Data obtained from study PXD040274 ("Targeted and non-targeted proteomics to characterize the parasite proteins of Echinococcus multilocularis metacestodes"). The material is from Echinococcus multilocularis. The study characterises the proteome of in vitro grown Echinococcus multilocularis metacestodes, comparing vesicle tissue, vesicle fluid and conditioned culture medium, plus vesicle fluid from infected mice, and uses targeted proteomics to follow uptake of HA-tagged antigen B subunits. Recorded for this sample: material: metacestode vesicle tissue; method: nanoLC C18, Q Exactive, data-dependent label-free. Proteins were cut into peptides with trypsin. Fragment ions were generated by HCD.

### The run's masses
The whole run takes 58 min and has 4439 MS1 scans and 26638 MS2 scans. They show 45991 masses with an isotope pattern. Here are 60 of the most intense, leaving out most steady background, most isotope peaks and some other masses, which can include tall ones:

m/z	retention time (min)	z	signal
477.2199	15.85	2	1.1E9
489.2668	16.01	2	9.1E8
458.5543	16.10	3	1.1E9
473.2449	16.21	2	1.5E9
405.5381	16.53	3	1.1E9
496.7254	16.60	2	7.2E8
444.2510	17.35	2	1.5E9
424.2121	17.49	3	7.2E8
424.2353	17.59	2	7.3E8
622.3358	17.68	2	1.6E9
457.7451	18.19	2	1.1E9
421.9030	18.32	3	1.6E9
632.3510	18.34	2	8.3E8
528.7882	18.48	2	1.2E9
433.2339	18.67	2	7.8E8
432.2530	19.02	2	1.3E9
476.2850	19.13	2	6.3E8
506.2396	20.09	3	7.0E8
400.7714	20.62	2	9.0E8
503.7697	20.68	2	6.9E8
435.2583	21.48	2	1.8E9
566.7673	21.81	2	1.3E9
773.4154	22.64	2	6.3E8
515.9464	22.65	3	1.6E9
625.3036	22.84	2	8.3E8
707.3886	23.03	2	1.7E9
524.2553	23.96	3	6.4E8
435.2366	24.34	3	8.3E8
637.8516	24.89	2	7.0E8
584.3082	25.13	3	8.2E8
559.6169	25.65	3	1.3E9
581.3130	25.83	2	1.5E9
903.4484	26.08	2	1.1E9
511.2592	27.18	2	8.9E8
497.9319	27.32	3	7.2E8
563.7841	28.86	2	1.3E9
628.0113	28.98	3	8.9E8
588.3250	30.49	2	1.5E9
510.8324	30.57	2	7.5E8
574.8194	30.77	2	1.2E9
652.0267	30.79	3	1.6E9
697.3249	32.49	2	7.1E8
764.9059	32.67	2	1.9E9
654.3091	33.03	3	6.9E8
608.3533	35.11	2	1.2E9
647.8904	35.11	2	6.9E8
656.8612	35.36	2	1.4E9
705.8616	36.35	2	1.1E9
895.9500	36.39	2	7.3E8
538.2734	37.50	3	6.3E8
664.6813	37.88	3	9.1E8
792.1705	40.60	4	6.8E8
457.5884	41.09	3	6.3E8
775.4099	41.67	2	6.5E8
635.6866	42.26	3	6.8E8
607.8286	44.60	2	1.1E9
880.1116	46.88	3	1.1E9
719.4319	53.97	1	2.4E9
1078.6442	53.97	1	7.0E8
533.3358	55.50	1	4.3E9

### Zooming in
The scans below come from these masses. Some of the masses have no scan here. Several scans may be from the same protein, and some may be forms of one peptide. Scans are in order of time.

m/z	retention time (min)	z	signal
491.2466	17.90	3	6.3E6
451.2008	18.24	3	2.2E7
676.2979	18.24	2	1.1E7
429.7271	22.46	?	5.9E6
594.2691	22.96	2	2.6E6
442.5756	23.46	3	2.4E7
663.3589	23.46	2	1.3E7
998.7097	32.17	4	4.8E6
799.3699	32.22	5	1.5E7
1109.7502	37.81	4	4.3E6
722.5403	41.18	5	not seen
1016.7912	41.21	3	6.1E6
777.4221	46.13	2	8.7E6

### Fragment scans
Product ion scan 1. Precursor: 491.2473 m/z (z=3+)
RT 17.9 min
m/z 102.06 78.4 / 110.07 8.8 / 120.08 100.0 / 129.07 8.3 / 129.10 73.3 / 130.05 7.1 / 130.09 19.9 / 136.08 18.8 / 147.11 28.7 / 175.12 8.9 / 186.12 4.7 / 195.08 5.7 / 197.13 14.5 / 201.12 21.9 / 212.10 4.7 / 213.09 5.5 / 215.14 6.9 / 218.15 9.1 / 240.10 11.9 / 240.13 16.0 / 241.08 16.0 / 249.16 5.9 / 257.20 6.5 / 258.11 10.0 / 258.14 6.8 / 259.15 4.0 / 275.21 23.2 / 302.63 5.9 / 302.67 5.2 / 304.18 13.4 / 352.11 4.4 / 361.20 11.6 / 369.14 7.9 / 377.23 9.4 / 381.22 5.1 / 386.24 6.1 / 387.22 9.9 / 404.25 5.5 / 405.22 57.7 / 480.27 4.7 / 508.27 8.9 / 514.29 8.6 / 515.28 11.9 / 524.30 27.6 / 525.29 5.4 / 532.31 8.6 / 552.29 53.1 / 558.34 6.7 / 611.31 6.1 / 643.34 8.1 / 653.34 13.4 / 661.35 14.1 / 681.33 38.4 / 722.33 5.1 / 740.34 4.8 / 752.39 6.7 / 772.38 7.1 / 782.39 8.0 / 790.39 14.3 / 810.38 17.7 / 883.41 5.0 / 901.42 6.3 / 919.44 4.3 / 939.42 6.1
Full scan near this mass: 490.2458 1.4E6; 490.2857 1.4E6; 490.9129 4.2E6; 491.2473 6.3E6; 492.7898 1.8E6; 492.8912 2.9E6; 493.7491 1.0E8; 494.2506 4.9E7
Peak identities:
mz,ion
147.11,y1
275.21,y2
404.25,y3
532.31,y4
661.35,y5
790.39,y6
919.44,y7
304.18,b2
405.22,b3
552.29,b4
681.33,b5
810.38,b6
939.42,b7
129.10,y1-H2O
130.09,y1-NH3
257.20,y2-H2O
386.24,y3-H2O
514.29,y4-H2O
515.28,y4-NH3
258.14,y4-NH3²⁺
643.34,y5-H2O
772.38,y6-H2O
901.42,y7-H2O
387.22,b3-H2O
377.23,a3
524.30,a4
653.34,a5
782.39,a6
240.10,int. EQ-H2O
258.11,int. EQ
102.06,immonium E
120.08,immonium F
Top candidate: RFTFEEEQEKK picked at isotope +1
Estimated probability: 0.99

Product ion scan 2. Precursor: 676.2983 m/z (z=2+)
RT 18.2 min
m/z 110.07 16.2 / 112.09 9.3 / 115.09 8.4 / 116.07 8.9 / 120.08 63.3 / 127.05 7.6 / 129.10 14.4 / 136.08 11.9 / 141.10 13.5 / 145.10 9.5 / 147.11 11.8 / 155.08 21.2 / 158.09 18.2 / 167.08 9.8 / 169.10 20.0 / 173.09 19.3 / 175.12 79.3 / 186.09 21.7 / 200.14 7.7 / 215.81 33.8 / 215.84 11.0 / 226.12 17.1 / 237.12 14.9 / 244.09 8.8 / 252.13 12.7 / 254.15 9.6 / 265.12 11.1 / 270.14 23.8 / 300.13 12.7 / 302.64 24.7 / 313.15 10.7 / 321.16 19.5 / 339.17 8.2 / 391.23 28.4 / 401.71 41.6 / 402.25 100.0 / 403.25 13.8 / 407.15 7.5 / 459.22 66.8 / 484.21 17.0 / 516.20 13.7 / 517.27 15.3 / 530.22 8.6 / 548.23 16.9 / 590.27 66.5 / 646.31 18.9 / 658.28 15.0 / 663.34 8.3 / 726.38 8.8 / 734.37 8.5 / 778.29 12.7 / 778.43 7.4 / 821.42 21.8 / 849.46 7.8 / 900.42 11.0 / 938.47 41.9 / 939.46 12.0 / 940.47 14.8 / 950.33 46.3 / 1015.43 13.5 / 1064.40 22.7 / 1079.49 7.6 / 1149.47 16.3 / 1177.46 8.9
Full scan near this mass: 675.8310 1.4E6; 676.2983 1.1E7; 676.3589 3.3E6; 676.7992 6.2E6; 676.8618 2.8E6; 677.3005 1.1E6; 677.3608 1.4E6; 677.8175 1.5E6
Peak identities:
mz,ion
175.12,y1
402.25,y4
646.31,y6
401.71,y7²⁺
459.22,y8²⁺
590.27,y10²⁺
1064.40,b10
158.09,y1-NH3
900.42,y8-NH3
1015.43,y9-NH3
516.20,int. DDRE
112.09,immonium R-NH3
120.08,immonium F
Top candidate: GDFDDREDGGIR
Estimated probability: 0.99

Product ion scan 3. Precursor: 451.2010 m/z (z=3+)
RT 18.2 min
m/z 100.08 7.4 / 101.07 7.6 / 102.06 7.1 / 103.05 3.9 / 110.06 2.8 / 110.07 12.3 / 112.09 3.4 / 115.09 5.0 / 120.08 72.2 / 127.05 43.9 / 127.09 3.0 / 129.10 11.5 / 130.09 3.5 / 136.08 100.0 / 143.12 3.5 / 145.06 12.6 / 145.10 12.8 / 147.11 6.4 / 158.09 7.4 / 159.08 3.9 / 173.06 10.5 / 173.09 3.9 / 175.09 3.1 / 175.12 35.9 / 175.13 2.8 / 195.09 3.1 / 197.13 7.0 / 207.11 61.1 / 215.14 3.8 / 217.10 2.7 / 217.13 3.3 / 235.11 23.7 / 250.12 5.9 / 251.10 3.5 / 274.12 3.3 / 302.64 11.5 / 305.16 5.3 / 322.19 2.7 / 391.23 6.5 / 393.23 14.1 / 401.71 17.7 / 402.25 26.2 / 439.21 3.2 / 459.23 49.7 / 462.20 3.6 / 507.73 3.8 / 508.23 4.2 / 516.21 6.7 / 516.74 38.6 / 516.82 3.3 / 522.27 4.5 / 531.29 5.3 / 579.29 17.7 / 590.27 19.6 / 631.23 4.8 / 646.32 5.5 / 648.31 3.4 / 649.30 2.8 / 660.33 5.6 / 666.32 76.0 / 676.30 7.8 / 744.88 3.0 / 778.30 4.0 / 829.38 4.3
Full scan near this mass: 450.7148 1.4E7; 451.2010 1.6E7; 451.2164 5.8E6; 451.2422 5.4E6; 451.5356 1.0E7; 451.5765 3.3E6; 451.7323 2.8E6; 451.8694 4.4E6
The same neutral mass as scan 2, in a different charge state and at about the same time. The peaks in common include that scan's y1, y4, y6, y7²⁺, y8²⁺ and y10²⁺.
Peak identities:
mz,ion
175.12,y1
402.25,y4
646.32,y6
401.71,y7²⁺
459.23,y8²⁺
516.74,y9²⁺
590.27,y10²⁺
173.06,b2
158.09,y1-NH3
507.73,y9-H2O²⁺
508.23,y9-NH3²⁺
145.06,a2
516.21,int. DDRE
102.06,immonium E
112.09,immonium R-NH3
120.08,immonium F
Top candidate: GDFDDREDGGIR
Estimated probability: 0.99

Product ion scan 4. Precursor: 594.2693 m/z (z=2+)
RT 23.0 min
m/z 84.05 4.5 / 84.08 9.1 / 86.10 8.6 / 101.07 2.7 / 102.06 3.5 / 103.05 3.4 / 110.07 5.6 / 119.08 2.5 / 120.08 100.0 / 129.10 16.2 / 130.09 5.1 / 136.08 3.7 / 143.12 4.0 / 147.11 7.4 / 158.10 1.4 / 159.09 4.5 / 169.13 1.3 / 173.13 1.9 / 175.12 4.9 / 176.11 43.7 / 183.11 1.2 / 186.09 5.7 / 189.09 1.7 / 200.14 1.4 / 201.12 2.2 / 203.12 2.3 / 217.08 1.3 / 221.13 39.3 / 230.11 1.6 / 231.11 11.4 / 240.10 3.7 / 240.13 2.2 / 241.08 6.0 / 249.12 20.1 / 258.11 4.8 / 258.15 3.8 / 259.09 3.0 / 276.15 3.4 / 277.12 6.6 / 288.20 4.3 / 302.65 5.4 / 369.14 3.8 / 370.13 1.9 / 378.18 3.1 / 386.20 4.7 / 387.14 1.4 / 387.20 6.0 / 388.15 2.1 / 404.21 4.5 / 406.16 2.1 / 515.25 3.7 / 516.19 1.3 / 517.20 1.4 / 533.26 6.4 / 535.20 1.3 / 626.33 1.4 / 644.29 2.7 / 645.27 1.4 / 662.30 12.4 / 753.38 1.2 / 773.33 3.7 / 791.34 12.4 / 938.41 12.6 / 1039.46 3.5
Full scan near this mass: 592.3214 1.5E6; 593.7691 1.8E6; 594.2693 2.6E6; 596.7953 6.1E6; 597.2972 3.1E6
Peak identities:
mz,ion
147.11,y1
276.15,y2
404.21,y3
533.26,y4
662.30,y5
791.34,y6
938.41,y7
1039.46,y8
249.12,b2
129.10,y1-H2O
130.09,y1-NH3
258.15,y2-H2O
386.20,y3-H2O
515.25,y4-H2O
644.29,y5-H2O
645.27,y5-NH3
773.33,y6-H2O
231.11,b2-H2O
378.18,b3-H2O
221.13,a2
230.11,int. EQ-CO
240.10,int. EQ-H2O
241.08,int. EE-H2O
258.11,int. EQ
259.09,int. EE
277.12,int. FE
406.16,int. FEE
516.19,int. EEEQ
84.05,immonium E-H2O
84.08,immonium K-NH3
101.07,immonium Q
102.06,immonium E
120.08,immonium F
517.20,int. EEEQ isotope
Top candidate: FTFEEEQEK picked at isotope +1
Estimated probability: 0.99

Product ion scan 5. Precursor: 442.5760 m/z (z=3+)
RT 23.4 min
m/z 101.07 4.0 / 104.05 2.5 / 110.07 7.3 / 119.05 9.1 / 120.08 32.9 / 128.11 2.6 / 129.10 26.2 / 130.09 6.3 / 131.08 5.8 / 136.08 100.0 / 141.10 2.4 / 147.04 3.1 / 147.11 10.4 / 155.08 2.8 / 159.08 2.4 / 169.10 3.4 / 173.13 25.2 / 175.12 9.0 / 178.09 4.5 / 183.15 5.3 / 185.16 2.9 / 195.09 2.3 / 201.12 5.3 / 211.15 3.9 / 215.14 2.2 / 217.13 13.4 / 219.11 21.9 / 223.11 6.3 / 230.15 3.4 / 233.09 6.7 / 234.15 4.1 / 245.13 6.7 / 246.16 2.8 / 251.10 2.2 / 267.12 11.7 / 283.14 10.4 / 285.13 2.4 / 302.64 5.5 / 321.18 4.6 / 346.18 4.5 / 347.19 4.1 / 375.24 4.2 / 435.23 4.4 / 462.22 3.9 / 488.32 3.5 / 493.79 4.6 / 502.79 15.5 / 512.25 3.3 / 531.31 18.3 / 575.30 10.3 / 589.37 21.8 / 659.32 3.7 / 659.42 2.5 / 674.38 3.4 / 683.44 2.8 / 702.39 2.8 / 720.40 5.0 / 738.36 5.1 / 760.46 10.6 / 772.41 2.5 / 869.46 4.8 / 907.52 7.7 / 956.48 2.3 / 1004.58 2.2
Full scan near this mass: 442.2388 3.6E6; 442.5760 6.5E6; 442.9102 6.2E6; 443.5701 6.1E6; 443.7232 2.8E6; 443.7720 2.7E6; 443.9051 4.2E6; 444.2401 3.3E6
Peak identities:
mz,ion
147.11,y1
234.15,y2
321.18,y3
531.31,y5
760.46,y7
907.52,y8
1004.58,y9
502.79,y9²⁺
251.10,b2
129.10,y1-H2O
130.09,y1-NH3
493.79,y9-H2O²⁺
233.09,b2-H2O
223.11,a2
131.08,int. SA-CO
141.10,int. AP-CO
159.08,int. SA
169.10,int. AP
183.15,int. PL-CO
211.15,int. PL
217.13,int. PF-CO
230.15,int. TK
245.13,int. PF
346.18,int. PFT
120.08,immonium F
136.08,immonium Y
Top candidate: YSAPFTKPLSSK
Estimated probability: 0.99
Likely also present: TVATSPLFHEAR, 3+, precursor 443.57. Ions: y1 175.12, b2 201.12, y2 246.16, y4 512.25, y5 659.32, y6 772.41, y7 869.46

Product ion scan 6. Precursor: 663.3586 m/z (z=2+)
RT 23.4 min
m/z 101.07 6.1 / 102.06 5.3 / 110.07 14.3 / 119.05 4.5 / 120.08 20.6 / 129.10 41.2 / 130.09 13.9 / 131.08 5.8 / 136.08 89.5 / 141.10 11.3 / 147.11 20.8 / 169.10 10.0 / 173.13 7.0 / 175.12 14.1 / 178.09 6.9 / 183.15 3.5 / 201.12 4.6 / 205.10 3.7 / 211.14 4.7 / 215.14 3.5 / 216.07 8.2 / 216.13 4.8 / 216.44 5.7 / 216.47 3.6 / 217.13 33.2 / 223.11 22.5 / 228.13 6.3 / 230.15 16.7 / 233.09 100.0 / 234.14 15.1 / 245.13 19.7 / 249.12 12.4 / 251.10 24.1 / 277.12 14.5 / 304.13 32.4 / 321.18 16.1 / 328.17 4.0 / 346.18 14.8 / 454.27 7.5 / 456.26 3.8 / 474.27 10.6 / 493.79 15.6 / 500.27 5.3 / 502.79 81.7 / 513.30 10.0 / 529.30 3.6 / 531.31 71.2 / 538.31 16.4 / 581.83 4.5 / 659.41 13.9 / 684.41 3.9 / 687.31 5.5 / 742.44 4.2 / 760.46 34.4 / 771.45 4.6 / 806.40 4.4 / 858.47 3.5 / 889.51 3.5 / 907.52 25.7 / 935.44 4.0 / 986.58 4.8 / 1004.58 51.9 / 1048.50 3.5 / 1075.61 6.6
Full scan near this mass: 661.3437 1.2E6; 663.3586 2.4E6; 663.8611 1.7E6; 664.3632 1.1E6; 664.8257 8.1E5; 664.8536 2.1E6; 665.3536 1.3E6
Same neutral mass as scan 5, at another charge and at about the same time. Recurring here: scan 5's y1, y2, y3, y5, y7, y8, y9 and y9²⁺.
Peak identities:
mz,ion
147.11,y1
234.14,y2
321.18,y3
531.31,y5
659.41,y6
760.46,y7
907.52,y8
454.27,y8²⁺
1004.58,y9
502.79,y9²⁺
1075.61,y10
538.31,y10²⁺
581.83,y11²⁺
251.10,b2
129.10,y1-H2O
130.09,y1-NH3
216.13,y2-H2O
513.30,y5-H2O
742.44,y7-H2O
889.51,y8-H2O
493.79,y9-H2O²⁺
529.30,y10-H2O²⁺
233.09,b2-H2O
304.13,b3-H2O
223.11,a2
141.10,int. AP-CO
169.10,int. AP
173.13,int. LS-CO
183.15,int. PL-CO
201.12,int. LS
211.14,int. PL
217.13,int. PF-CO
230.15,int. TK
245.13,int. PF
249.12,int. FT
328.17,int. PFT-H2O
346.18,int. PFT
474.27,int. PFTK
684.41,int. PFTKPL
120.08,immonium F
136.08,immonium Y
Top candidate: YSAPFTKPLSSK
Estimated probability: 0.99

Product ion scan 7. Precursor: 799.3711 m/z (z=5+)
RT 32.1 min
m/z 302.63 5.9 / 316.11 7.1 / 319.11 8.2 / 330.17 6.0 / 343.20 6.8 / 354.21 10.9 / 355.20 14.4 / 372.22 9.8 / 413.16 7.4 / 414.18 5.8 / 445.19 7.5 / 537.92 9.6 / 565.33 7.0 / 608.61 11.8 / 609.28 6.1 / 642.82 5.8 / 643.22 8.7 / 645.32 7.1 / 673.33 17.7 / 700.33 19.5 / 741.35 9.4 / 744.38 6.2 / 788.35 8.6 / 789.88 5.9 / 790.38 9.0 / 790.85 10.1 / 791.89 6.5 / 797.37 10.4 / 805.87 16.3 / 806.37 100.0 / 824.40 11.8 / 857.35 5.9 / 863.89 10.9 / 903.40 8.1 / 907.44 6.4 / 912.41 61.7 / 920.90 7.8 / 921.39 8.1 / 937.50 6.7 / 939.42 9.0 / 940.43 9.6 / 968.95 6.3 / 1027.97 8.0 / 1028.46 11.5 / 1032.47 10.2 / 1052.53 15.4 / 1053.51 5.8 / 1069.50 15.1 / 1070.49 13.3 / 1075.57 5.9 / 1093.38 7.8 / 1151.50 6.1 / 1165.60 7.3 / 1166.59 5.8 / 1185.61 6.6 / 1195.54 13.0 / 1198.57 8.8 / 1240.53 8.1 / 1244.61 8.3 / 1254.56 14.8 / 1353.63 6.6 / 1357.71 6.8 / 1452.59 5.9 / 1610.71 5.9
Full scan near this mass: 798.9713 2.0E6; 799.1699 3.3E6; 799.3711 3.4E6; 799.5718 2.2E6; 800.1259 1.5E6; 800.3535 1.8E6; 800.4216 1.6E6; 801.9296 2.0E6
Peak identities:
mz,ion
372.22,y3
673.33,y5
788.35,y6
903.40,y7
642.82,y10²⁺
700.33,y11²⁺
806.37,y13²⁺
537.92,y13³⁺
863.89,y14²⁺
912.41,y15²⁺
608.61,y15³⁺
968.95,y16²⁺
330.17,b3
445.19,b4
857.35,b8
1027.97,b18²⁺
354.21,y3-H2O
355.20,y3-NH3
797.37,b14-NH3²⁺
316.11,int. DAE
413.16,int. PDAE
Top candidate: TIDDPDAEKPKDWVDEAEIPDPDDRKPDDWDQPK picked at isotope +2
Estimated probability: 0.90

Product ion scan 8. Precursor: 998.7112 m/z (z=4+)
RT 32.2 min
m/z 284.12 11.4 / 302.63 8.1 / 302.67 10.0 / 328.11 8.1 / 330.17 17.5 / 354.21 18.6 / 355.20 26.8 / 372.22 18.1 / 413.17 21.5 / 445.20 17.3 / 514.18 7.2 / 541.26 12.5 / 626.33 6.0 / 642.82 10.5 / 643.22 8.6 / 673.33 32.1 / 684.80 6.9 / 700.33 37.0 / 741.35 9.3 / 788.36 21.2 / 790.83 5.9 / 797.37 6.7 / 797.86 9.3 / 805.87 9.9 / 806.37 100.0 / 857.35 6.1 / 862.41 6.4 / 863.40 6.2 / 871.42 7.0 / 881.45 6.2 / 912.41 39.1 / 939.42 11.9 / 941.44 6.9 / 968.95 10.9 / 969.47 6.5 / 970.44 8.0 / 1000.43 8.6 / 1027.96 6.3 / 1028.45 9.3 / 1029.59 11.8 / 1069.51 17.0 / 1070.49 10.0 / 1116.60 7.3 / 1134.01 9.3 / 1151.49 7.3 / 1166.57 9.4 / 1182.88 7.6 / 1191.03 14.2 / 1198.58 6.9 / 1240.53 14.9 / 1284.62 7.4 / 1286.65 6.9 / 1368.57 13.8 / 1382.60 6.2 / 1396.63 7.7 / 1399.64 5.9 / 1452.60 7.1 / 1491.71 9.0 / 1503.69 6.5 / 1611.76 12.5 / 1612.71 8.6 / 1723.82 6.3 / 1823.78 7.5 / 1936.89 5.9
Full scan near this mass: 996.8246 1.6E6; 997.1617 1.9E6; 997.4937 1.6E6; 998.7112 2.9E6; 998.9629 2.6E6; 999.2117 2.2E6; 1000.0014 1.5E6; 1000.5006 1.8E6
Peak identities:
mz,ion
372.22,y3
673.33,y5
788.36,y6
1000.43,y8
1284.62,y10
642.82,y10²⁺
1399.64,y11
700.33,y11²⁺
1611.76,y13
806.37,y13²⁺
1823.78,y15
912.41,y15²⁺
1936.89,y16
968.95,y16²⁺
1191.03,y20²⁺
970.44,y24³⁺
1503.69,y25²⁺
1182.88,y30³⁺
330.17,b3
445.20,b4
857.35,b8
805.87,b14²⁺
863.40,b15²⁺
1027.96,b18²⁺
354.21,y3-H2O
355.20,y3-NH3
797.86,y13-NH3²⁺
1382.60,y23-NH3²⁺
797.37,b14-NH3²⁺
284.12,int. PDA
328.11,int. DDP
413.17,int. PDAE
541.26,int. PDAEK
626.33,int. PKDWV
741.35,int. PKDWVD
1028.45,b18²⁺ isotope
Top candidate: TIDDPDAEKPKDWVDEAEIPDPDDRKPDDWDQPK picked at isotope +1
Estimated probability: 0.90

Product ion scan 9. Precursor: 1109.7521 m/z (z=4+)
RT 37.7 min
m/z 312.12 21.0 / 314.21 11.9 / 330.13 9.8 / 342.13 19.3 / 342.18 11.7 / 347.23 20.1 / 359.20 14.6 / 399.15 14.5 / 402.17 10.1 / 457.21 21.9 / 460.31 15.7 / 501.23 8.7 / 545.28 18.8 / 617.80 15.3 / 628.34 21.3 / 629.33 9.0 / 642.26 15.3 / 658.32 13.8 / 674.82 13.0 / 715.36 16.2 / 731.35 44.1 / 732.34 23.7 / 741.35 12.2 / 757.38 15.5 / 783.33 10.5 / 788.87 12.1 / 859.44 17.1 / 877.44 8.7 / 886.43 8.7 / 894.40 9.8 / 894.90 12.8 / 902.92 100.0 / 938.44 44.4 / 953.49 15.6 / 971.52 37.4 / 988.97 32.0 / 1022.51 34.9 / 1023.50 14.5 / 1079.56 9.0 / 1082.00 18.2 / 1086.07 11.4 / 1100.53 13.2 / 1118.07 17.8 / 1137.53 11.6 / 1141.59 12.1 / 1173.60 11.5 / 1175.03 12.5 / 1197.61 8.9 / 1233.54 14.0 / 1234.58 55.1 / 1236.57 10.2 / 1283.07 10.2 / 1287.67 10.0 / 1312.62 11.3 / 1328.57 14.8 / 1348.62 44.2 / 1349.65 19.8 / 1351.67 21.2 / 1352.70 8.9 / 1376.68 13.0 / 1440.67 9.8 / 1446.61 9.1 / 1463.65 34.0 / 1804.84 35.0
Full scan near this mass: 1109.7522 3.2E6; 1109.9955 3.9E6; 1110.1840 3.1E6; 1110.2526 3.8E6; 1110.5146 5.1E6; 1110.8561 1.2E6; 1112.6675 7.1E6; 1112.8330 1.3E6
Peak identities:
mz,ion
359.20,y3
545.28,y4
731.35,y6
859.44,y7
1022.51,y8
1137.53,y9
1234.58,y10
617.80,y10²⁺
1348.62,y11
674.82,y11²⁺
1463.65,y12
732.34,y12²⁺
788.87,y13²⁺
1804.84,y15
902.92,y15²⁺
938.44,y16²⁺
988.97,y17²⁺
1082.00,y18²⁺
1175.03,y20²⁺
1283.07,y22²⁺
314.21,b3
715.36,b7
971.52,b9
1197.61,b11
1312.62,b12
342.18,y3-NH3
1446.61,y12-NH3
894.40,y15-NH3²⁺
953.49,b9-H2O
741.35,b13-NH3²⁺
342.13,int. PED
457.21,int. PMID
894.90,y15-NH3²⁺ isotope
Top candidate: TIVDTNAKQPEDWNEETDGEWTAPMIDNPDYKGEWSPR picked at isotope +1
Estimated probability: 0.95

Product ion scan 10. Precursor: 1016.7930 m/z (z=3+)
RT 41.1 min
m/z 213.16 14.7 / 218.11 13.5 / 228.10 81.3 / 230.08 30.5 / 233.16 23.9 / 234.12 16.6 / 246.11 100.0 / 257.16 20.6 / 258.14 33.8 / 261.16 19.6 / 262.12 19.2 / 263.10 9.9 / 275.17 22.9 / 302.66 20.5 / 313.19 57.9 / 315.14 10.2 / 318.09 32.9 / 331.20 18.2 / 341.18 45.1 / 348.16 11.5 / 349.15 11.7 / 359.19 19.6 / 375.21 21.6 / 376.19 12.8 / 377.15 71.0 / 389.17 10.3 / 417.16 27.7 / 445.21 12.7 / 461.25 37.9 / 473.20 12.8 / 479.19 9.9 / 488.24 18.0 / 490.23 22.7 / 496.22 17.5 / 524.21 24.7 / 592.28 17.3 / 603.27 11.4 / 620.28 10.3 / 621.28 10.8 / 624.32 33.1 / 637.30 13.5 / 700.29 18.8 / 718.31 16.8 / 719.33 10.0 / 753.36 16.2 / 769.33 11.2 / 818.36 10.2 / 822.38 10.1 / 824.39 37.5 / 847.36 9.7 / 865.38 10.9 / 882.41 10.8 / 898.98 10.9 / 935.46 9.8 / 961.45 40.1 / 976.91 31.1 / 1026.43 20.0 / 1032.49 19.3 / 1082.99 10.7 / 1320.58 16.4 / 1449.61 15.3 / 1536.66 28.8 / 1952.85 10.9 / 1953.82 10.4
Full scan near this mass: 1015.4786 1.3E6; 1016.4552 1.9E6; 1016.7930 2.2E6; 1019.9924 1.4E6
Peak identities:
mz,ion
275.17,y2
461.25,y3
624.32,y4
753.36,y5
824.39,y6
961.45,y7
1032.49,y8
1320.58,y10
1449.61,y11
1536.66,y12
818.36,y13²⁺
976.91,y16²⁺
1026.43,y17²⁺
1082.99,y18²⁺
246.11,b3
359.19,b4
621.28,b6
882.41,b8
257.16,y2-H2O
258.14,y2-NH3
228.10,b3-H2O
341.18,b4-H2O
488.24,b5-H2O
603.27,b6-H2O
718.31,b7-NH3
865.38,b8-NH3
218.11,a3
331.20,a4
213.16,int. IV
230.08,int. DN
233.16,int. IF-CO
234.12,int. NF-CO
261.16,int. IF
262.12,int. NF
263.10,int. FD
318.09,int. SDD
376.19,int. IFD
377.15,int. FDN
417.16,int. VSDD
479.19,int. EYW
524.21,int. FDNF
Top candidate: SGTIFDNFIVSDDVSEC[+57.0215]QAHAEYWQK picked at isotope +2
Estimated probability: 0.99

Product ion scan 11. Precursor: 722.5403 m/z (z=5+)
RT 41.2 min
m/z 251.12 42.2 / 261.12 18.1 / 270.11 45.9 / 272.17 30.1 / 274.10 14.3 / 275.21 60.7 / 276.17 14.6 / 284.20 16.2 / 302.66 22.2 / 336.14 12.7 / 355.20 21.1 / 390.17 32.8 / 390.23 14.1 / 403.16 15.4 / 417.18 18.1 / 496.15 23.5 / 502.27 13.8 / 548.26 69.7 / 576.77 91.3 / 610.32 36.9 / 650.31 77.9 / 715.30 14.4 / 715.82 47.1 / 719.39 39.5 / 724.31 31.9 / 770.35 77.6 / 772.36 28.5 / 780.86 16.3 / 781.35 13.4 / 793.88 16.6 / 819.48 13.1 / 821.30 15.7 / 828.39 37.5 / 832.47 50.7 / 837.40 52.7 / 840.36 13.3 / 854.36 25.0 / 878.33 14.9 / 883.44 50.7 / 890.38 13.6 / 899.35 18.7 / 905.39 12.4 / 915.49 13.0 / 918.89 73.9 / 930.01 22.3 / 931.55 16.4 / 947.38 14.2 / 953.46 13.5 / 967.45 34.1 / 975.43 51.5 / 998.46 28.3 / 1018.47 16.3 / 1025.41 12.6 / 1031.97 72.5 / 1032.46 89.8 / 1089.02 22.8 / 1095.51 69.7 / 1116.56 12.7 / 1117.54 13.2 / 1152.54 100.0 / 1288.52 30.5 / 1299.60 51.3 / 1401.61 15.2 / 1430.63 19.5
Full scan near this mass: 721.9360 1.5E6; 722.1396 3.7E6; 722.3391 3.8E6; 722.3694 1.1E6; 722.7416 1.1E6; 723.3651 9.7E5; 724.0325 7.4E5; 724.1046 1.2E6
Peak identities:
mz,ion
275.21,y2
390.23,y3
610.32,y5
770.35,y6
883.44,y7
998.46,y8
1095.51,y9
548.26,y9²⁺
1152.54,y10
576.77,y10²⁺
1299.60,y11
650.31,y11²⁺
1430.63,y12
715.82,y12²⁺
284.20,b3
1116.56,b10
793.88,b14²⁺
837.40,b15²⁺
967.45,b17²⁺
1031.97,b18²⁺
1018.47,b27³⁺
828.39,b15-H2O²⁺
261.12,int. PY
270.11,int. GPD
274.10,int. GES
276.17,int. FK
336.14,int. MFG
355.20,int. KPE
390.17,int. PYE
417.18,int. FGPD
496.15,int. C[+57.0215]GYD
Top candidate: LLGESFKPEDFHGESPYEIMFGPDIC[+57.0215]GYDKK picked at isotope +3
Estimated probability: 0.99

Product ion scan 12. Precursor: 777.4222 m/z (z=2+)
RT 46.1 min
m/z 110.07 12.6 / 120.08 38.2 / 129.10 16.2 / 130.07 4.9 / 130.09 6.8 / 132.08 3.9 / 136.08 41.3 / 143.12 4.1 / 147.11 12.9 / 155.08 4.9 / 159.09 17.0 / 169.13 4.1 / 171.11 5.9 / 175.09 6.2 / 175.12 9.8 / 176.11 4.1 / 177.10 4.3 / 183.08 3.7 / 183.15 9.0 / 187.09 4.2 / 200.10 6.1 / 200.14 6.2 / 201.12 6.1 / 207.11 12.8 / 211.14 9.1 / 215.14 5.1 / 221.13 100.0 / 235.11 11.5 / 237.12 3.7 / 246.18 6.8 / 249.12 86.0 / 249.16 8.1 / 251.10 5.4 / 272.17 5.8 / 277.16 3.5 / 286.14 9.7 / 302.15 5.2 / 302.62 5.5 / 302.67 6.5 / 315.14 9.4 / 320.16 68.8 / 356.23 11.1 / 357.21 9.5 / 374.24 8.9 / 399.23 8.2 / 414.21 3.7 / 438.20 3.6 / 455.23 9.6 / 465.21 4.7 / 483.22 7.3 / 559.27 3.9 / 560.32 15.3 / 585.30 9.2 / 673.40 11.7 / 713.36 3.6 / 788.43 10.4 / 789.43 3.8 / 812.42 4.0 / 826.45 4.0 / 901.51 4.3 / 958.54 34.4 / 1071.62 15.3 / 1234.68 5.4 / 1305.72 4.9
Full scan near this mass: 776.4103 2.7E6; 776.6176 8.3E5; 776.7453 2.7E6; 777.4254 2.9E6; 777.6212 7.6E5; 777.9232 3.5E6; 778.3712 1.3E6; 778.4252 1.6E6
Peak identities:
mz,ion
147.11,y1
246.18,y2
374.24,y3
560.32,y4
673.40,y5
788.43,y6
901.51,y7
958.54,y8
1071.62,y9
1234.68,y10
1305.72,y11
249.12,b2
320.16,b3
483.22,b4
129.10,y1-H2O
130.09,y1-NH3
356.23,y3-H2O
357.21,y3-NH3
302.15,b3-H2O
465.21,b4-H2O
221.13,a2
455.23,a4
143.12,int. IG-CO
171.11,int. IG
207.11,int. AY-CO
235.11,int. AY
249.16,int. YI-CO
277.16,int. YI
286.14,int. GLD
315.14,int. WQ
399.23,int. IGLD
120.08,immonium F
136.08,immonium Y
159.09,immonium W
Top candidate: TFAYIGLDLWQVK
Estimated probability: 0.99

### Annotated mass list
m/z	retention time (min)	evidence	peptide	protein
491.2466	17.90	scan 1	RFTFEEEQEKK picked at isotope +1	Calreticulin (A0A068YA41)
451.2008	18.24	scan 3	GDFDDREDGGIR	Calreticulin (A0A068YA41)
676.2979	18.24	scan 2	GDFDDREDGGIR	Calreticulin (A0A068YA41)
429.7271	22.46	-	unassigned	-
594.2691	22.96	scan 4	FTFEEEQEK picked at isotope +1	Calreticulin (A0A068YA41)
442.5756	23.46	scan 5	YSAPFTKPLSSK	Calreticulin (A0A068YA41)
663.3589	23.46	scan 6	YSAPFTKPLSSK	Calreticulin (A0A068YA41)
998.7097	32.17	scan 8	TIDDPDAEKPKDWVDEAEIPDPDDRKPDDWDQPK picked at isotope +1	Calreticulin (A0A068YA41)
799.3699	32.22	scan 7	TIDDPDAEKPKDWVDEAEIPDPDDRKPDDWDQPK picked at isotope +2	Calreticulin (A0A068YA41)
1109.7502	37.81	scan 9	TIVDTNAKQPEDWNEETDGEWTAPMIDNPDYKGEWSPR picked at isotope +1	Calreticulin (A0A068YA41)
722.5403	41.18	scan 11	LLGESFKPEDFHGESPYEIMFGPDIC[+57.0215]GYDKK picked at isotope +3	Calreticulin (A0A068YA41)
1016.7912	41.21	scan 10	SGTIFDNFIVSDDVSEC[+57.0215]QAHAEYWQK picked at isotope +2	Calreticulin (A0A068YA41)
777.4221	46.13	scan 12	TFAYIGLDLWQVK	Calreticulin (A0A068YA41)

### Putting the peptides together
- Scans 1, 2, 3, 4, 5, 6, 7, 8, 9, 10, 11 and 12: 9 peptides of Calreticulin (A0A068YA41). These scans cover residues 54-65, 75-86, 111-141, 206-277 and 308-357 of its 395 residues.